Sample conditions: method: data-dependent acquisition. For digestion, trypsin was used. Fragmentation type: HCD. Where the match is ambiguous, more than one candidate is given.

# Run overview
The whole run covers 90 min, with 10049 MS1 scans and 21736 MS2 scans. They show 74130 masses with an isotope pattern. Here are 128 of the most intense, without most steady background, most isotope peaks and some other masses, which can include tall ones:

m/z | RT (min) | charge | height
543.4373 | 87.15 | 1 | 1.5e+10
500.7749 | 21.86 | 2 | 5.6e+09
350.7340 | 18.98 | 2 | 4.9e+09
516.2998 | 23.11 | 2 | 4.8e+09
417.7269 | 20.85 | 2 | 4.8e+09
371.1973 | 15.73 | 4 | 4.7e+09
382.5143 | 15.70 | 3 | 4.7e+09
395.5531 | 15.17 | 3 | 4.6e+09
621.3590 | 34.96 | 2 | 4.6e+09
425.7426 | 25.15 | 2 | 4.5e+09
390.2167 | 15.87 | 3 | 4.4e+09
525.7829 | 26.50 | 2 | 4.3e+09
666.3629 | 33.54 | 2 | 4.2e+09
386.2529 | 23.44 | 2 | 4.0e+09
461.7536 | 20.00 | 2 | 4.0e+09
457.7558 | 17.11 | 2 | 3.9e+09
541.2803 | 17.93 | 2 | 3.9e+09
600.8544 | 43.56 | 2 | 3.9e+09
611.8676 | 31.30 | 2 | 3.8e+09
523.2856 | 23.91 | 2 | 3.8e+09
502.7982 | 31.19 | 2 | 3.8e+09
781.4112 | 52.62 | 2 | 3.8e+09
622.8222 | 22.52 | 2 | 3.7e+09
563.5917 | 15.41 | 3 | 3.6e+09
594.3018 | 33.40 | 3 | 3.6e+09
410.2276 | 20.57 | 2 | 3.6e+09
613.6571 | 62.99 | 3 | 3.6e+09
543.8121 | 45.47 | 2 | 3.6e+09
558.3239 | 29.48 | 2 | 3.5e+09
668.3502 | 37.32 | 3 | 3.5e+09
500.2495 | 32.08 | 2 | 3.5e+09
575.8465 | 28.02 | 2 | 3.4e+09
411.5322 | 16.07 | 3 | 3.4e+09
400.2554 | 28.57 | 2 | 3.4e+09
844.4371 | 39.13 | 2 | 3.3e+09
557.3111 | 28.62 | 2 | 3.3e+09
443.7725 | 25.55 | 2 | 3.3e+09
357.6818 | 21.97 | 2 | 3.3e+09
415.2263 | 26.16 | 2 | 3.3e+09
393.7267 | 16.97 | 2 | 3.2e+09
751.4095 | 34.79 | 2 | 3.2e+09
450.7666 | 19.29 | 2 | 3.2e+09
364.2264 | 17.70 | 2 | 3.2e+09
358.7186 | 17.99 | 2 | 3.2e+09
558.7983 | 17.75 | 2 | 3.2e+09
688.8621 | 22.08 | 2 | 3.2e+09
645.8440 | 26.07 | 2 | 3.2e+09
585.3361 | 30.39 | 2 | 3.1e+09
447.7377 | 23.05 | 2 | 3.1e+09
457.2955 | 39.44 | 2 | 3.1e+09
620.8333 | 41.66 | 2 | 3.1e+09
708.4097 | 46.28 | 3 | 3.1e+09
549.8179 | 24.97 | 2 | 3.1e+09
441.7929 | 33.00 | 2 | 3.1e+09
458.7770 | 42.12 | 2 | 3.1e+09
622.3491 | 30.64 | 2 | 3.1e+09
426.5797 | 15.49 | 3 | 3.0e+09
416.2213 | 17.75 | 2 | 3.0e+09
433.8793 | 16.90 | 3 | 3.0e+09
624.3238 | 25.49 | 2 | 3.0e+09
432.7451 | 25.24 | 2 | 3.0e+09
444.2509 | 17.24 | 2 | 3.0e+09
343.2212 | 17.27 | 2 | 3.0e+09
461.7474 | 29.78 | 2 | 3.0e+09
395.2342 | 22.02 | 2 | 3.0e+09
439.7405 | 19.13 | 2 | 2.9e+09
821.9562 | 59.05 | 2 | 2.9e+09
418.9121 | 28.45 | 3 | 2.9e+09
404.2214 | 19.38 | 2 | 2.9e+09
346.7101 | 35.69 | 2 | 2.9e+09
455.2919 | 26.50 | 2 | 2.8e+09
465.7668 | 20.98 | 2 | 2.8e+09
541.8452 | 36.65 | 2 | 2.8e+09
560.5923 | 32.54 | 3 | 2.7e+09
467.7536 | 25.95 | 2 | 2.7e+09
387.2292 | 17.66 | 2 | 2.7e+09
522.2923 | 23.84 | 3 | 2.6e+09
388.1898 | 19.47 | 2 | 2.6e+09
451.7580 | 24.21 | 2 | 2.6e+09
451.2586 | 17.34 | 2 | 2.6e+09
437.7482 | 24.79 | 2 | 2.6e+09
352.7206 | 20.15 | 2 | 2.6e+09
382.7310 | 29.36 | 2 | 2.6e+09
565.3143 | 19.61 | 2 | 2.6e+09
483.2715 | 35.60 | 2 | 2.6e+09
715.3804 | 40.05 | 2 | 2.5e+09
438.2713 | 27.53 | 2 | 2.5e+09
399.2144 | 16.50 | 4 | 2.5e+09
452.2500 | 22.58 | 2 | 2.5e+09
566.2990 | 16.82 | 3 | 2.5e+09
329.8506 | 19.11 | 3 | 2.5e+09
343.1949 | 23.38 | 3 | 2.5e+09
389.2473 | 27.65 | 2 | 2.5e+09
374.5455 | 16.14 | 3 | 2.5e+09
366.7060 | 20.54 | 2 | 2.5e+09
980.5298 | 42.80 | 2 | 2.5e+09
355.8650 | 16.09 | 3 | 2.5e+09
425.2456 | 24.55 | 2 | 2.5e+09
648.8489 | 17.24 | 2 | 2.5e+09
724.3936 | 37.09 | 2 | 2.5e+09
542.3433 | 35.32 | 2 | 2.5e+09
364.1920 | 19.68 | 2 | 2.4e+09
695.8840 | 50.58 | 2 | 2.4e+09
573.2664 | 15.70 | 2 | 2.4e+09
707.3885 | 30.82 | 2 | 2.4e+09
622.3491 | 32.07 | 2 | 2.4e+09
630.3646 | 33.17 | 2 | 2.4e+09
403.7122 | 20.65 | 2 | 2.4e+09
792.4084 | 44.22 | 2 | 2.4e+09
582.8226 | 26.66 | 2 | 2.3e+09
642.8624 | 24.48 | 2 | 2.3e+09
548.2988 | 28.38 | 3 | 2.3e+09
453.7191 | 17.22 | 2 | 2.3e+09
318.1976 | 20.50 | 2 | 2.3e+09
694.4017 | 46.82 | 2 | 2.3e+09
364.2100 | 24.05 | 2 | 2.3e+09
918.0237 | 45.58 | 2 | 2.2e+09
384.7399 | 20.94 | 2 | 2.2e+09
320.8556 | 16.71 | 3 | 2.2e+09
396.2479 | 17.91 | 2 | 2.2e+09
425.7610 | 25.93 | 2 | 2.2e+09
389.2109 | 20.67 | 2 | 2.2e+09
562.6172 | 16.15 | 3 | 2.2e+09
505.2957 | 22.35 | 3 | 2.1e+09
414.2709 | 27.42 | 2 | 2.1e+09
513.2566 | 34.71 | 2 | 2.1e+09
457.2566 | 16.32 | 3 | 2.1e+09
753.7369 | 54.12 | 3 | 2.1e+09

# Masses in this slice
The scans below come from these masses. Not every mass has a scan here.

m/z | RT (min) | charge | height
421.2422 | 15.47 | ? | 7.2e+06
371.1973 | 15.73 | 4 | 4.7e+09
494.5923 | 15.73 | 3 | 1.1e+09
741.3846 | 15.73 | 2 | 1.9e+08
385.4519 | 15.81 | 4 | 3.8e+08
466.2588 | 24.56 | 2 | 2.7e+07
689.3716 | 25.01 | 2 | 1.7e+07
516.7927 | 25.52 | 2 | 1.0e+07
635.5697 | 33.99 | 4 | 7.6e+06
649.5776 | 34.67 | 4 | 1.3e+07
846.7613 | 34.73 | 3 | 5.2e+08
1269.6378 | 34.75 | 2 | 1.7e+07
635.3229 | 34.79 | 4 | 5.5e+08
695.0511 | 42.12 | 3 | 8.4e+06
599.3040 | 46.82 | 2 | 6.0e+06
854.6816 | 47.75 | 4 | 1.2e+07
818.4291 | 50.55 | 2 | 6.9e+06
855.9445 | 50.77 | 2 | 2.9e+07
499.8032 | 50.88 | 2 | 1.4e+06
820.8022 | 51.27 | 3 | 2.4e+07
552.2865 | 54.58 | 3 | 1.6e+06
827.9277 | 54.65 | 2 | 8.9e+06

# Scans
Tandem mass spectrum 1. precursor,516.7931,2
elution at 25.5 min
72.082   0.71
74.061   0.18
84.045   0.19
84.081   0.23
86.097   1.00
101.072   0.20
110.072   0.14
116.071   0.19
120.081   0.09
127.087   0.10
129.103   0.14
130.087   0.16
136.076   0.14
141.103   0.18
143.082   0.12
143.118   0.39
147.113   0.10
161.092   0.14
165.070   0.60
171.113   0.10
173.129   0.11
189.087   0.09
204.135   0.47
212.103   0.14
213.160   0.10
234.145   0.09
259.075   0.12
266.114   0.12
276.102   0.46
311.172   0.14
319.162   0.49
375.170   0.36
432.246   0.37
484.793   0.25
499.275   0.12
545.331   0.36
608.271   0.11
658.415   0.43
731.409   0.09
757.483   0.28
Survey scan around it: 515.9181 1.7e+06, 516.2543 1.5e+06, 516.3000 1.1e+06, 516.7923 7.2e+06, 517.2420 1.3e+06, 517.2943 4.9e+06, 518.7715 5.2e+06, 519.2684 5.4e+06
Rank 1: M(ox)QVILLD(cam)K (confidence 0.75) or anything else (confidence 0.25)
Fragment annotation:
  72.082 Imm-V
  84.045 Imm-Q-NH3
  84.081 Imm-K-NH3
  86.097 Imm-L/I
  101.072 Imm-Q
  129.103 y1-H2O
  130.087 y1-NH3
  147.113 y1
  212.103 b2-CH4SO
  213.160 int VI
  259.075 b2-NH3
  276.102 b2
  311.172 b3-CH4SO
  319.162 y2
  375.170 b3
  432.246 y3
  484.793 prec-CH4SO 2+
  545.331 y4
  658.415 y5
  757.483 y6

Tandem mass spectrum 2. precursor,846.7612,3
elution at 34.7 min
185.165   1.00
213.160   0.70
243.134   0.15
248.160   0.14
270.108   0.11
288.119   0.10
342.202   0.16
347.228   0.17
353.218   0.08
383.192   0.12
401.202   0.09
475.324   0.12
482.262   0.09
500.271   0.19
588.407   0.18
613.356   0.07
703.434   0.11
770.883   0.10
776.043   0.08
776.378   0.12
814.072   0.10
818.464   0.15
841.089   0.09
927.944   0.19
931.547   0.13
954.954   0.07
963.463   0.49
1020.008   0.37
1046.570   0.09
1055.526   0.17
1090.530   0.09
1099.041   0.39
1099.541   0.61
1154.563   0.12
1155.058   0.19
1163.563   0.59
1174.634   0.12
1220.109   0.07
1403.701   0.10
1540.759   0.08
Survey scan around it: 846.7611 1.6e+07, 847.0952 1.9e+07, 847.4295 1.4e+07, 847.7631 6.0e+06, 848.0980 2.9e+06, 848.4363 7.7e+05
Rank 1: VLESAIANAEHNDGADIDDLKVTK (confidence 0.99)
Fragment annotation:
  185.165 a2
  213.160 b2
  243.134 int LE
  248.160 y2
  270.108 int ESA-H2O
  288.119 int ESA
  342.202 b3
  347.228 y3
  401.202 int LESA
  475.324 y4
  482.262 b5-H2O
  500.271 b5
  588.407 y5
  613.356 b6
  703.434 y6
  770.883 y14 2+
  776.043 y22 3+
  776.378 y22 3+ isotope
  818.464 y7
  841.089 prec-NH3 3+
  927.944 y17 2+
  931.547 y8
  954.954 y18-NH3 2+
  963.463 y18 2+
  1020.008 y19 2+
  1046.570 y9
  1055.526 y20 2+
  1090.530 y21-NH3 2+
  1099.041 y21 2+
  1099.541 y21 2+ isotope
  1154.563 y22-H2O 2+
  1155.058 y22-NH3 2+
  1163.563 y22 2+
  1174.634 y11
  1220.109 y23 2+
  1403.701 y13
  1540.759 y14

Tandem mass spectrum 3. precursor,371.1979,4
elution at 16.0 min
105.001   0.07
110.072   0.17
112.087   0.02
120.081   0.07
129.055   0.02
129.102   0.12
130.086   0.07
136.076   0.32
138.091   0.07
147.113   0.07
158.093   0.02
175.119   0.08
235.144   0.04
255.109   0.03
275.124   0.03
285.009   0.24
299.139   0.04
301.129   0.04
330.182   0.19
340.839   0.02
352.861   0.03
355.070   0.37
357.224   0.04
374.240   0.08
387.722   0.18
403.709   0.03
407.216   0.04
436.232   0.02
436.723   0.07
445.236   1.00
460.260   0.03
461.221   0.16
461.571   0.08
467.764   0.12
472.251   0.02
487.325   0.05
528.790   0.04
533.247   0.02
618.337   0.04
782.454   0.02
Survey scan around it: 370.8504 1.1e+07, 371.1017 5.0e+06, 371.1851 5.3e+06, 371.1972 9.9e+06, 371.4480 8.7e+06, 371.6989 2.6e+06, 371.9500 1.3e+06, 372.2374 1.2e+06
Rank 1: VYYHHTGHIGGIK (confidence 0.99)
Fragment annotation:
  110.072 Imm-H
  129.102 y1-H2O
  130.086 y1-NH3
  136.076 Imm-Y
  147.113 y1
  235.144 a2
  352.861 y10 3+
  374.240 y4
  407.216 y11 3+
  460.260 y9 2+
  461.571 y12 3+
  487.325 y5
  528.790 y10 2+
  782.454 y8

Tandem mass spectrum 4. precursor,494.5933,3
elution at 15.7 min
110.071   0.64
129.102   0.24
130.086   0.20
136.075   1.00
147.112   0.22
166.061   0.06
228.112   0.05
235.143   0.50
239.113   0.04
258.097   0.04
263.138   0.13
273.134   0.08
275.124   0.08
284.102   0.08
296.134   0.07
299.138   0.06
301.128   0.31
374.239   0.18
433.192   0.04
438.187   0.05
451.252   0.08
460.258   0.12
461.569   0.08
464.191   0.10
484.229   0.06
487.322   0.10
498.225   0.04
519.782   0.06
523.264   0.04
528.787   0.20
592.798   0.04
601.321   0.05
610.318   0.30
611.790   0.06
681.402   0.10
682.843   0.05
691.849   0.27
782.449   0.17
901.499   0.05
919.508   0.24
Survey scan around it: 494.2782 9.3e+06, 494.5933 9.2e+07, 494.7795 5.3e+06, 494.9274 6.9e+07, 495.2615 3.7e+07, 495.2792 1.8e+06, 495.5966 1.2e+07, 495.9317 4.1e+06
The same neutral mass as scan 3, in a different charge state and at about the same time. The peaks in common include scan 3's y1, y4, y5, y8, y9 2+, y10 2+ and y12 3+.
Rank 1: VYYHHTGHIGGIK (confidence 0.99)
Fragment annotation:
  110.071 Imm-H
  129.102 y1-H2O
  130.086 y1-NH3
  136.075 Imm-Y
  147.112 y1
  235.143 a2
  239.113 int HT
  263.138 b2
  273.134 int YH-CO
  275.124 int HH
  296.134 int HTG
  301.128 int YH
  374.239 y4
  433.192 int HHTG
  438.187 int YHH
  451.252 y9-H2O 2+
  460.258 y9 2+
  461.569 y12 3+
  464.191 int YYH
  487.322 y5
  498.225 b8 2+
  519.782 y10-H2O 2+
  528.787 y10 2+
  610.318 y11 2+
  611.790 b11 2+
  681.402 y7
  682.843 y12-H2O 2+
  691.849 y12 2+
  782.449 y8
  901.499 y9-H2O
  919.508 y9

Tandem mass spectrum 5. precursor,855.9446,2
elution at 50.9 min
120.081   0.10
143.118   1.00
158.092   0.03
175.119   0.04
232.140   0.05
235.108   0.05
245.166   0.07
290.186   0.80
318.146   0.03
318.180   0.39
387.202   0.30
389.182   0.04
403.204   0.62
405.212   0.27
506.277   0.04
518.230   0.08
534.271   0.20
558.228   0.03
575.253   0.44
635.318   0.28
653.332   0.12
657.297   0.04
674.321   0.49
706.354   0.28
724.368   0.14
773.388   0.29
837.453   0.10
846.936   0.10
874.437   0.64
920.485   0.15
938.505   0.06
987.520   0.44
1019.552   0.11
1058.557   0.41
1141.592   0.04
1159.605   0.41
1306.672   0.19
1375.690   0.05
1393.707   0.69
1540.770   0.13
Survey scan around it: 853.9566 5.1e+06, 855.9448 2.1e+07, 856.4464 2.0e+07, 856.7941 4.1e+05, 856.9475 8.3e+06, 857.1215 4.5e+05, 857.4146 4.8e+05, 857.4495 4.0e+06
Rank 1: (cam)-IFSFTALTVVGDGNGR (confidence 0.75) or anything else (confidence 0.25)
Fragment annotation:
  120.081 Imm-F
  143.118 a1
  158.092 y1-NH3
  175.119 y1
  232.140 y2
  235.108 int FS
  290.186 a2
  318.180 b2
  387.202 y8 2+
  403.204 y4
  405.212 b3
  518.230 y5
  534.271 b4-H2O
  558.228 y6-NH3
  575.253 y6
  635.318 b5-H2O
  653.332 b5
  657.297 y7-NH3
  674.321 y7
  706.354 b6-H2O
  724.368 b6
  773.388 y8
  837.453 b7
  846.936 prec-H2O 2+
  874.437 y9
  920.485 b8-H2O
  938.505 b8
  987.520 y10
  1019.552 b9-H2O
  1058.557 y11
  1141.592 y12-H2O
  1159.605 y12
  1306.672 y13
  1375.690 y14-H2O
  1393.707 y14
  1540.770 y15

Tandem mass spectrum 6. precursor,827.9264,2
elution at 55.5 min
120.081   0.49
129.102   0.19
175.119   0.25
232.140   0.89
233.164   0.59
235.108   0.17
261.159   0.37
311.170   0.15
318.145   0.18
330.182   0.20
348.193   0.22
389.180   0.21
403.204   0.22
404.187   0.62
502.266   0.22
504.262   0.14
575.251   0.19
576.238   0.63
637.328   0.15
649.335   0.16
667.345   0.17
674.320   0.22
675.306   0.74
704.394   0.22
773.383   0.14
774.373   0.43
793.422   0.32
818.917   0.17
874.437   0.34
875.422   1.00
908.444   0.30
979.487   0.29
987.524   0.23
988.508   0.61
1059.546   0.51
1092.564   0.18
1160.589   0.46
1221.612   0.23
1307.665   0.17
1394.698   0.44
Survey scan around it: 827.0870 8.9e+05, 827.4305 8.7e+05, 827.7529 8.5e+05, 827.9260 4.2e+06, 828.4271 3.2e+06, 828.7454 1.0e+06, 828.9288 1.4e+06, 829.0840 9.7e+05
Rank 1: IFSFTALTVVGDGN(deam)GR (confidence 0.98)
Fragment annotation:
  120.081 Imm-F
  175.119 y1
  232.140 y2
  233.164 a2
  235.108 int FS
  261.159 b2
  330.182 b3-H2O
  348.193 b3
  404.187 y4
  576.238 y6
  649.335 b6-H2O
  667.345 b6
  675.306 y7
  774.373 y8
  818.917 prec-H2O 2+
  875.422 y9
  988.508 y10
  1059.546 y11
  1160.589 y12
  1307.665 y13
  1394.698 y14

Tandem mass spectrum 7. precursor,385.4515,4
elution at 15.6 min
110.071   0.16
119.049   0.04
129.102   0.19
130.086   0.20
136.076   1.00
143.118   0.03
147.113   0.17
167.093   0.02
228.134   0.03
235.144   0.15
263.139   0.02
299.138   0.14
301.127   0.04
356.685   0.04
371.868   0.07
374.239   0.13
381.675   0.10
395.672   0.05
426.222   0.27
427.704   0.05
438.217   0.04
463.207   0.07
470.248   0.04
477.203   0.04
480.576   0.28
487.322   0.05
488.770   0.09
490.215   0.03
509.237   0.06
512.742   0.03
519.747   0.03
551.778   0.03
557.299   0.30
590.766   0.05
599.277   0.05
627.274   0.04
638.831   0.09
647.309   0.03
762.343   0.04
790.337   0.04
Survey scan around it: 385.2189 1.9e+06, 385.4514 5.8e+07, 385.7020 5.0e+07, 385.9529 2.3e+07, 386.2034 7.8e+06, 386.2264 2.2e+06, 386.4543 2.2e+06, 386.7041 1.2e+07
Rank 1: VYYHHTGH(cam)IGGIK (confidence 0.35) or VYYHH(cam)TGHIGGIK (confidence 0.35) or anything else (confidence 0.30)
Fragment annotation (top candidate):
  110.071 Imm-H
  129.102 y1-H2O
  130.086 y1-NH3
  136.076 Imm-Y
  147.113 y1
  228.134 int IGG
  235.144 a2
  263.139 b2
  301.127 int YH
  371.868 y10 3+
  374.239 y4
  426.222 y11 3+
  480.576 y12 3+
  487.322 y5
  488.770 y9 2+
  490.215 int HTGH(cam)
  557.299 y10 2+
  638.831 y11 2+

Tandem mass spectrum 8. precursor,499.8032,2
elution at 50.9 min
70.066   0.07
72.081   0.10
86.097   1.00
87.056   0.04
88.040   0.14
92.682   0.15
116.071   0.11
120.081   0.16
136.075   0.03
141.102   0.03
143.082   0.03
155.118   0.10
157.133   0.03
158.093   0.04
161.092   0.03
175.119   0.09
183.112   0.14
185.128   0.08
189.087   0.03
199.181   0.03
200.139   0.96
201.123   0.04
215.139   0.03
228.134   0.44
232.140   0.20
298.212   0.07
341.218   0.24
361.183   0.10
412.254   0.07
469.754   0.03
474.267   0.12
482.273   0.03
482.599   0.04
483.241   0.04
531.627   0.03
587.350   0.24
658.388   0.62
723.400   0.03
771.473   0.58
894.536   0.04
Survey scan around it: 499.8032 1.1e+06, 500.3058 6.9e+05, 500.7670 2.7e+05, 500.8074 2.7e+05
Rank 1: NLLALLEGR (confidence 0.99)
Fragment annotation:
  86.097 Imm-L/I
  87.056 a1
  157.133 int LA-CO
  158.093 y1-NH3
  175.119 y1
  185.128 int LA
  200.139 a2
  228.134 b2
  232.140 y2
  298.212 int LLA
  341.218 b3
  361.183 y3
  412.254 b4
  474.267 y4
  587.350 y5
  658.388 y6
  771.473 y7

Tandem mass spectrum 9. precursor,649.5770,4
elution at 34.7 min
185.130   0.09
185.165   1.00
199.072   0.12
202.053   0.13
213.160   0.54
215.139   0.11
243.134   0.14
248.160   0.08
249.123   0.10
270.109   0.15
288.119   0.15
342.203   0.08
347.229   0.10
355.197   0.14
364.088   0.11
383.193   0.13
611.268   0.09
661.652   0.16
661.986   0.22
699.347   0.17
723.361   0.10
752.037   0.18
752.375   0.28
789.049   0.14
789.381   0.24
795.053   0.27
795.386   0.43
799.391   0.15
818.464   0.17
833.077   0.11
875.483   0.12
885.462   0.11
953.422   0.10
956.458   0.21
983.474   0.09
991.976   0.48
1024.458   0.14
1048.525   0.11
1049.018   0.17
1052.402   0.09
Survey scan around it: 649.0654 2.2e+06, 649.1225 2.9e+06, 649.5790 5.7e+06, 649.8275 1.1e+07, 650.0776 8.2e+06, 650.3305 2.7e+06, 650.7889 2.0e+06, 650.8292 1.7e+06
Rank 1: unassigned

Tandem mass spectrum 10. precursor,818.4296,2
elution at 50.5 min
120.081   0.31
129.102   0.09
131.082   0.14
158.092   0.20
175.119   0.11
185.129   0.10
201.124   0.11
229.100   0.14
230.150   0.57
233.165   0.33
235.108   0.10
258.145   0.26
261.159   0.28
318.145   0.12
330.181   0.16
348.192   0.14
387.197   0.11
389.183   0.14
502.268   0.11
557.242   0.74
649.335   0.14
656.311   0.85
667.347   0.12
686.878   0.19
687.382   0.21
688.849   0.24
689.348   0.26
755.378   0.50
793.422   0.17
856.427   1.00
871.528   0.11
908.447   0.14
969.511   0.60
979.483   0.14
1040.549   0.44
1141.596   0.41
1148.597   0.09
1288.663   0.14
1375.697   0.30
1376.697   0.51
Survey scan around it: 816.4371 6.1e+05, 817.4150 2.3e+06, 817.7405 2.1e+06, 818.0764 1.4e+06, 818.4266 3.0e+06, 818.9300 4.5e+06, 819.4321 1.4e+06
Relative to scan 6, this peptide measures about 18.99 Da lighter. The peaks in common include that scan's b2, b3, b6 and y1. Moved by the same mass: that scan's y6 to 557.242, y7 to 656.311, y8 to 755.378, y9 to 856.427, y10 to 969.511.
Rank 1: IFSFTALTVVGD(-h2o)GNGR (confidence 0.85) or anything else (confidence 0.15)
Fragment annotation:
  120.081 Imm-F
  158.092 y1-NH3
  175.119 y1
  185.129 int AL
  201.124 int TV
  233.165 a2
  235.108 int FS
  261.159 b2
  330.181 b3-H2O
  348.192 b3
  557.242 y6
  649.335 b6-H2O
  656.311 y7
  667.347 b6
  755.378 y8
  856.427 y9
  969.511 y10
  1040.549 y11
  1141.596 y12
  1288.663 y13
  1375.697 y14

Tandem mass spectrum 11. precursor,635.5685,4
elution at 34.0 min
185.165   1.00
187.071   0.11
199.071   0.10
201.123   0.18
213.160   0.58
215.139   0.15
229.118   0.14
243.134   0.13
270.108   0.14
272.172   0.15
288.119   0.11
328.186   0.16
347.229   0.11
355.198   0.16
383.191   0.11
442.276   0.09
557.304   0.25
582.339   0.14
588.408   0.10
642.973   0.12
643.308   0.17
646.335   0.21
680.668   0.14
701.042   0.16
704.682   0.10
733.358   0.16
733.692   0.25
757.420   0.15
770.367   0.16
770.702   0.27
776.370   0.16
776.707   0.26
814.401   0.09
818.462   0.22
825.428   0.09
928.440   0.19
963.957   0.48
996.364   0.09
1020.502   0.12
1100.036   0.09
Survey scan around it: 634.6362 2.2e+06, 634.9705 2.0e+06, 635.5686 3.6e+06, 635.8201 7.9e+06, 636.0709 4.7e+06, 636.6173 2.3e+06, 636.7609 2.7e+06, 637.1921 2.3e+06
Rank 1: VLESAIAN(deam)AEHNDGADIDDLKVTK (confidence 0.50) or VLESAIANAEHN(deam)DGADIDDLKVTK (confidence 0.35) or anything else (confidence 0.15)
Fragment annotation (top candidate):
  185.165 a2
  187.071 int AN(deam)
  201.123 int VT
  213.160 b2
  215.139 int LE-CO
  229.118 int DI
  243.134 int LE
  270.108 int ESA-H2O
  288.119 int ESA
  347.229 y3
  588.408 y5
  642.973 y18 3+
  643.308 y18 3+ isotope
  680.668 y19 3+
  733.358 y21 3+
  733.692 y21 3+ isotope
  776.370 y22 3+
  776.707 y22 3+ isotope
  818.462 y7
  928.440 y17 2+
  963.957 y18 2+
  1020.502 y19 2+

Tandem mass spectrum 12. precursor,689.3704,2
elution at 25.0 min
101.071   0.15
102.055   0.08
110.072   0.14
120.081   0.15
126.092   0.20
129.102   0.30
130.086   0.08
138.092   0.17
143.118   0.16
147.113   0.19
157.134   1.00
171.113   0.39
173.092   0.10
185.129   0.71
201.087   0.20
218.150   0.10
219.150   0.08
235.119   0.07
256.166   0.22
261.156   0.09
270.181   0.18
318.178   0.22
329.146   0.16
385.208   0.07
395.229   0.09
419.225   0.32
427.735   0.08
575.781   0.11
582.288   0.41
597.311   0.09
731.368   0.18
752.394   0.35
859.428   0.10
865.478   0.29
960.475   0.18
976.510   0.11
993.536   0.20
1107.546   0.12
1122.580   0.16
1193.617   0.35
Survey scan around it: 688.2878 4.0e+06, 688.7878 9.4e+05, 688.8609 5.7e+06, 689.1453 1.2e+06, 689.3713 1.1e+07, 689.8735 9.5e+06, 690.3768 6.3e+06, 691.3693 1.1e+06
Rank 1: AIAEQLK(ac)YTGNK (confidence 0.90)
Fragment annotation:
  101.071 Imm-Q
  102.055 Imm-E
  126.092 Imm-K(ac)-NH3
  129.102 y1-H2O
  130.086 y1-NH3
  143.118 Imm-K(ac)
  147.113 y1
  157.134 a2
  173.092 int AE-CO
  185.129 b2
  201.087 int AE
  256.166 b3
  261.156 y2
  318.178 y3
  329.146 int AEQ
  385.208 b4
  419.225 y4
  582.288 y5
  597.311 y10 2+
  752.394 y6
  865.478 y7
  976.510 y8-NH3
  993.536 y8
  1122.580 y9
  1193.617 y10

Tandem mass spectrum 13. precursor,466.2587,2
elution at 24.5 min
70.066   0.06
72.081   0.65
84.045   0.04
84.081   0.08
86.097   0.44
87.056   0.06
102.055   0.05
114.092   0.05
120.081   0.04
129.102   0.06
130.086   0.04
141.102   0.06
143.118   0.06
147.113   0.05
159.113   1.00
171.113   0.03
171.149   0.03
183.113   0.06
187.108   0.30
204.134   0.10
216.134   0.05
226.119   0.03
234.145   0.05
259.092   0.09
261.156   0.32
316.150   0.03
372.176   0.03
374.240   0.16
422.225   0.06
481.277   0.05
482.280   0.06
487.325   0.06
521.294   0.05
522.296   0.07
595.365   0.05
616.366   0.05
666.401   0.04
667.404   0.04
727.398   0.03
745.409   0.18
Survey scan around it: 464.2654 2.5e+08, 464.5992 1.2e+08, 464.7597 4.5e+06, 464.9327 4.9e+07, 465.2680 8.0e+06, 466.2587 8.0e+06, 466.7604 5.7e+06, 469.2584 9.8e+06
Rank 1: none found

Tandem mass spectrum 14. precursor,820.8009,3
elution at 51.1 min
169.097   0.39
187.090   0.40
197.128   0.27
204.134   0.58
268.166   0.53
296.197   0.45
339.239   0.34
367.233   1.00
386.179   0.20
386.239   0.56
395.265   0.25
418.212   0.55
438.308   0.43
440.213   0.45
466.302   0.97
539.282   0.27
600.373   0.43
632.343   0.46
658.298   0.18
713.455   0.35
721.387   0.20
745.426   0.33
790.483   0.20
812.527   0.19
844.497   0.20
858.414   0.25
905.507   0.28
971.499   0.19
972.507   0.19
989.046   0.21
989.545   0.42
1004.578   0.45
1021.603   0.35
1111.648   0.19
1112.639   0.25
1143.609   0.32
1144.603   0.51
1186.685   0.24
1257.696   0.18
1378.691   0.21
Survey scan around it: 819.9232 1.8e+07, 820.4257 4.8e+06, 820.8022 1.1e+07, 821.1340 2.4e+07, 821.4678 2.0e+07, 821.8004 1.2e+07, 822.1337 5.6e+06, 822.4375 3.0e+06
Rank 1: none found

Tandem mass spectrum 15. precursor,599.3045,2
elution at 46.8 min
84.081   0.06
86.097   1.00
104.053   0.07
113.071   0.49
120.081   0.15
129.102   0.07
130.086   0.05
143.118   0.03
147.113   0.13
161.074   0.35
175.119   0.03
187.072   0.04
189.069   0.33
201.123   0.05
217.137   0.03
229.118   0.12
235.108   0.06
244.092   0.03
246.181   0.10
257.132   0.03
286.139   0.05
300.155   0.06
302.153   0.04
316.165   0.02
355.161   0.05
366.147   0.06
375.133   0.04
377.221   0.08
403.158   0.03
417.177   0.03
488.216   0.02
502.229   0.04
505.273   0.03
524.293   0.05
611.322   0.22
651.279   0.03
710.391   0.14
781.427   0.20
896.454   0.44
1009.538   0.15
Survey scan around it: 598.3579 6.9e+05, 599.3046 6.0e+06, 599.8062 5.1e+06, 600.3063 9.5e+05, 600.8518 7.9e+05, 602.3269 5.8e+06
Rank 1: GMIN(deam)AVSFMVK (confidence 0.99)
Fragment annotation:
  84.081 Imm-K-NH3
  86.097 Imm-L/I
  104.053 Imm-M
  120.081 Imm-F
  129.102 y1-H2O
  130.086 y1-NH3
  147.113 y1
  161.074 a2
  187.072 int N(deam)A
  189.069 b2
  201.123 int IN(deam)-CO
  229.118 int IN(deam)
  235.108 int SF
  246.181 y2
  286.139 int N(deam)AV
  300.155 int IN(deam)A
  302.153 b3
  366.147 int SFM
  377.221 y3
  417.177 b4
  488.216 b5
  505.273 y9 2+
  524.293 y4
  611.322 y5
  710.391 y6
  781.427 y7
  896.454 y8
  1009.538 y9

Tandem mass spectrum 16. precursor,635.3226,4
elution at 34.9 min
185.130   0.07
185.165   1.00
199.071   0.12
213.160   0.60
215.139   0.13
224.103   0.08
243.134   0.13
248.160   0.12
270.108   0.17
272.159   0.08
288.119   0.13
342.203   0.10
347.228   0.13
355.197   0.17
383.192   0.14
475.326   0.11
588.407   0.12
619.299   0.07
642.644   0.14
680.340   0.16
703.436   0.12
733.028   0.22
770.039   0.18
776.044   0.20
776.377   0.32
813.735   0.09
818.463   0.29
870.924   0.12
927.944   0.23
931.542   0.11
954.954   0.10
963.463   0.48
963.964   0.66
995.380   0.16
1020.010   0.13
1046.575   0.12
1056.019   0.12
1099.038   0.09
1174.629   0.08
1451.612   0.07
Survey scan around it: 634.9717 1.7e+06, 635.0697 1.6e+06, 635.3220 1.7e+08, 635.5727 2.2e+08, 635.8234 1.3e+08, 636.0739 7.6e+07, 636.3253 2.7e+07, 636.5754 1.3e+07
The same neutral mass as scan 2, in a different charge state and at about the same time. Shared peaks include scan 2's y8, y9, y11, y17 2+, y18 2+, y19 2+, y21 2+ and y22 3+.
Rank 1: VLESAIANAEHNDGADIDDLKVTK (confidence 0.99)
Fragment annotation:
  185.130 int AI
  185.165 a2
  213.160 b2
  215.139 int LE-CO
  243.134 int LE
  248.160 y2
  270.108 int ESA-H2O
  272.159 int SAI
  288.119 int ESA
  342.203 b3
  347.228 y3
  475.326 y4
  588.407 y5
  642.644 y18 3+
  680.340 y19 3+
  703.436 y6
  733.028 y21 3+
  776.044 y22 3+
  776.377 y22 3+ isotope
  813.735 y23 3+
  818.463 y7
  870.924 y16 2+
  927.944 y17 2+
  931.542 y8
  954.954 y18-NH3 2+
  963.463 y18 2+
  963.964 y18 2+ isotope
  1020.010 y19 2+
  1046.575 y9
  1099.038 y21 2+
  1174.629 y11

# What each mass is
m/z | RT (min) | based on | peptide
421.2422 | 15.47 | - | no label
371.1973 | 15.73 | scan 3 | VYYHHTGHIGGIK
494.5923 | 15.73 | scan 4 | VYYHHTGHIGGIK
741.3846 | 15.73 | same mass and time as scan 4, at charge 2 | VYYHHTGHIGGIK
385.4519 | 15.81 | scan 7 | VYYHHTGH(cam)IGGIK (only a guess)
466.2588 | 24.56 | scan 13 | no label
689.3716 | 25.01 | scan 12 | AIAEQLK(ac)YTGNK
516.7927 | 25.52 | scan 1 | M(ox)QVILLD(cam)K (uncertain)
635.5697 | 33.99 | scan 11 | VLESAIAN(deam)AEHNDGADIDDLKVTK (site uncertain)
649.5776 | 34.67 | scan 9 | no label
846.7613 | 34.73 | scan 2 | VLESAIANAEHNDGADIDDLKVTK
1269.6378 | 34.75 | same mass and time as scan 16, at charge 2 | VLESAIANAEHNDGADIDDLKVTK
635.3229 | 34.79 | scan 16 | VLESAIANAEHNDGADIDDLKVTK
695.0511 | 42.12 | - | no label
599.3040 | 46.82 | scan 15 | GMIN(deam)AVSFMVK
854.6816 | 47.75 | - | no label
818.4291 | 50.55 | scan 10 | IFSFTALTVVGD(-h2o)GNGR
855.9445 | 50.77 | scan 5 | (cam)-IFSFTALTVVGDGNGR (uncertain)
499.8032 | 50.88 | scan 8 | NLLALLEGR
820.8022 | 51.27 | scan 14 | no label
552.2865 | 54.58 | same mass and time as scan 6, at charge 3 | IFSFTALTVVGDGN(deam)GR
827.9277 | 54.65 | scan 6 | IFSFTALTVVGDGN(deam)GR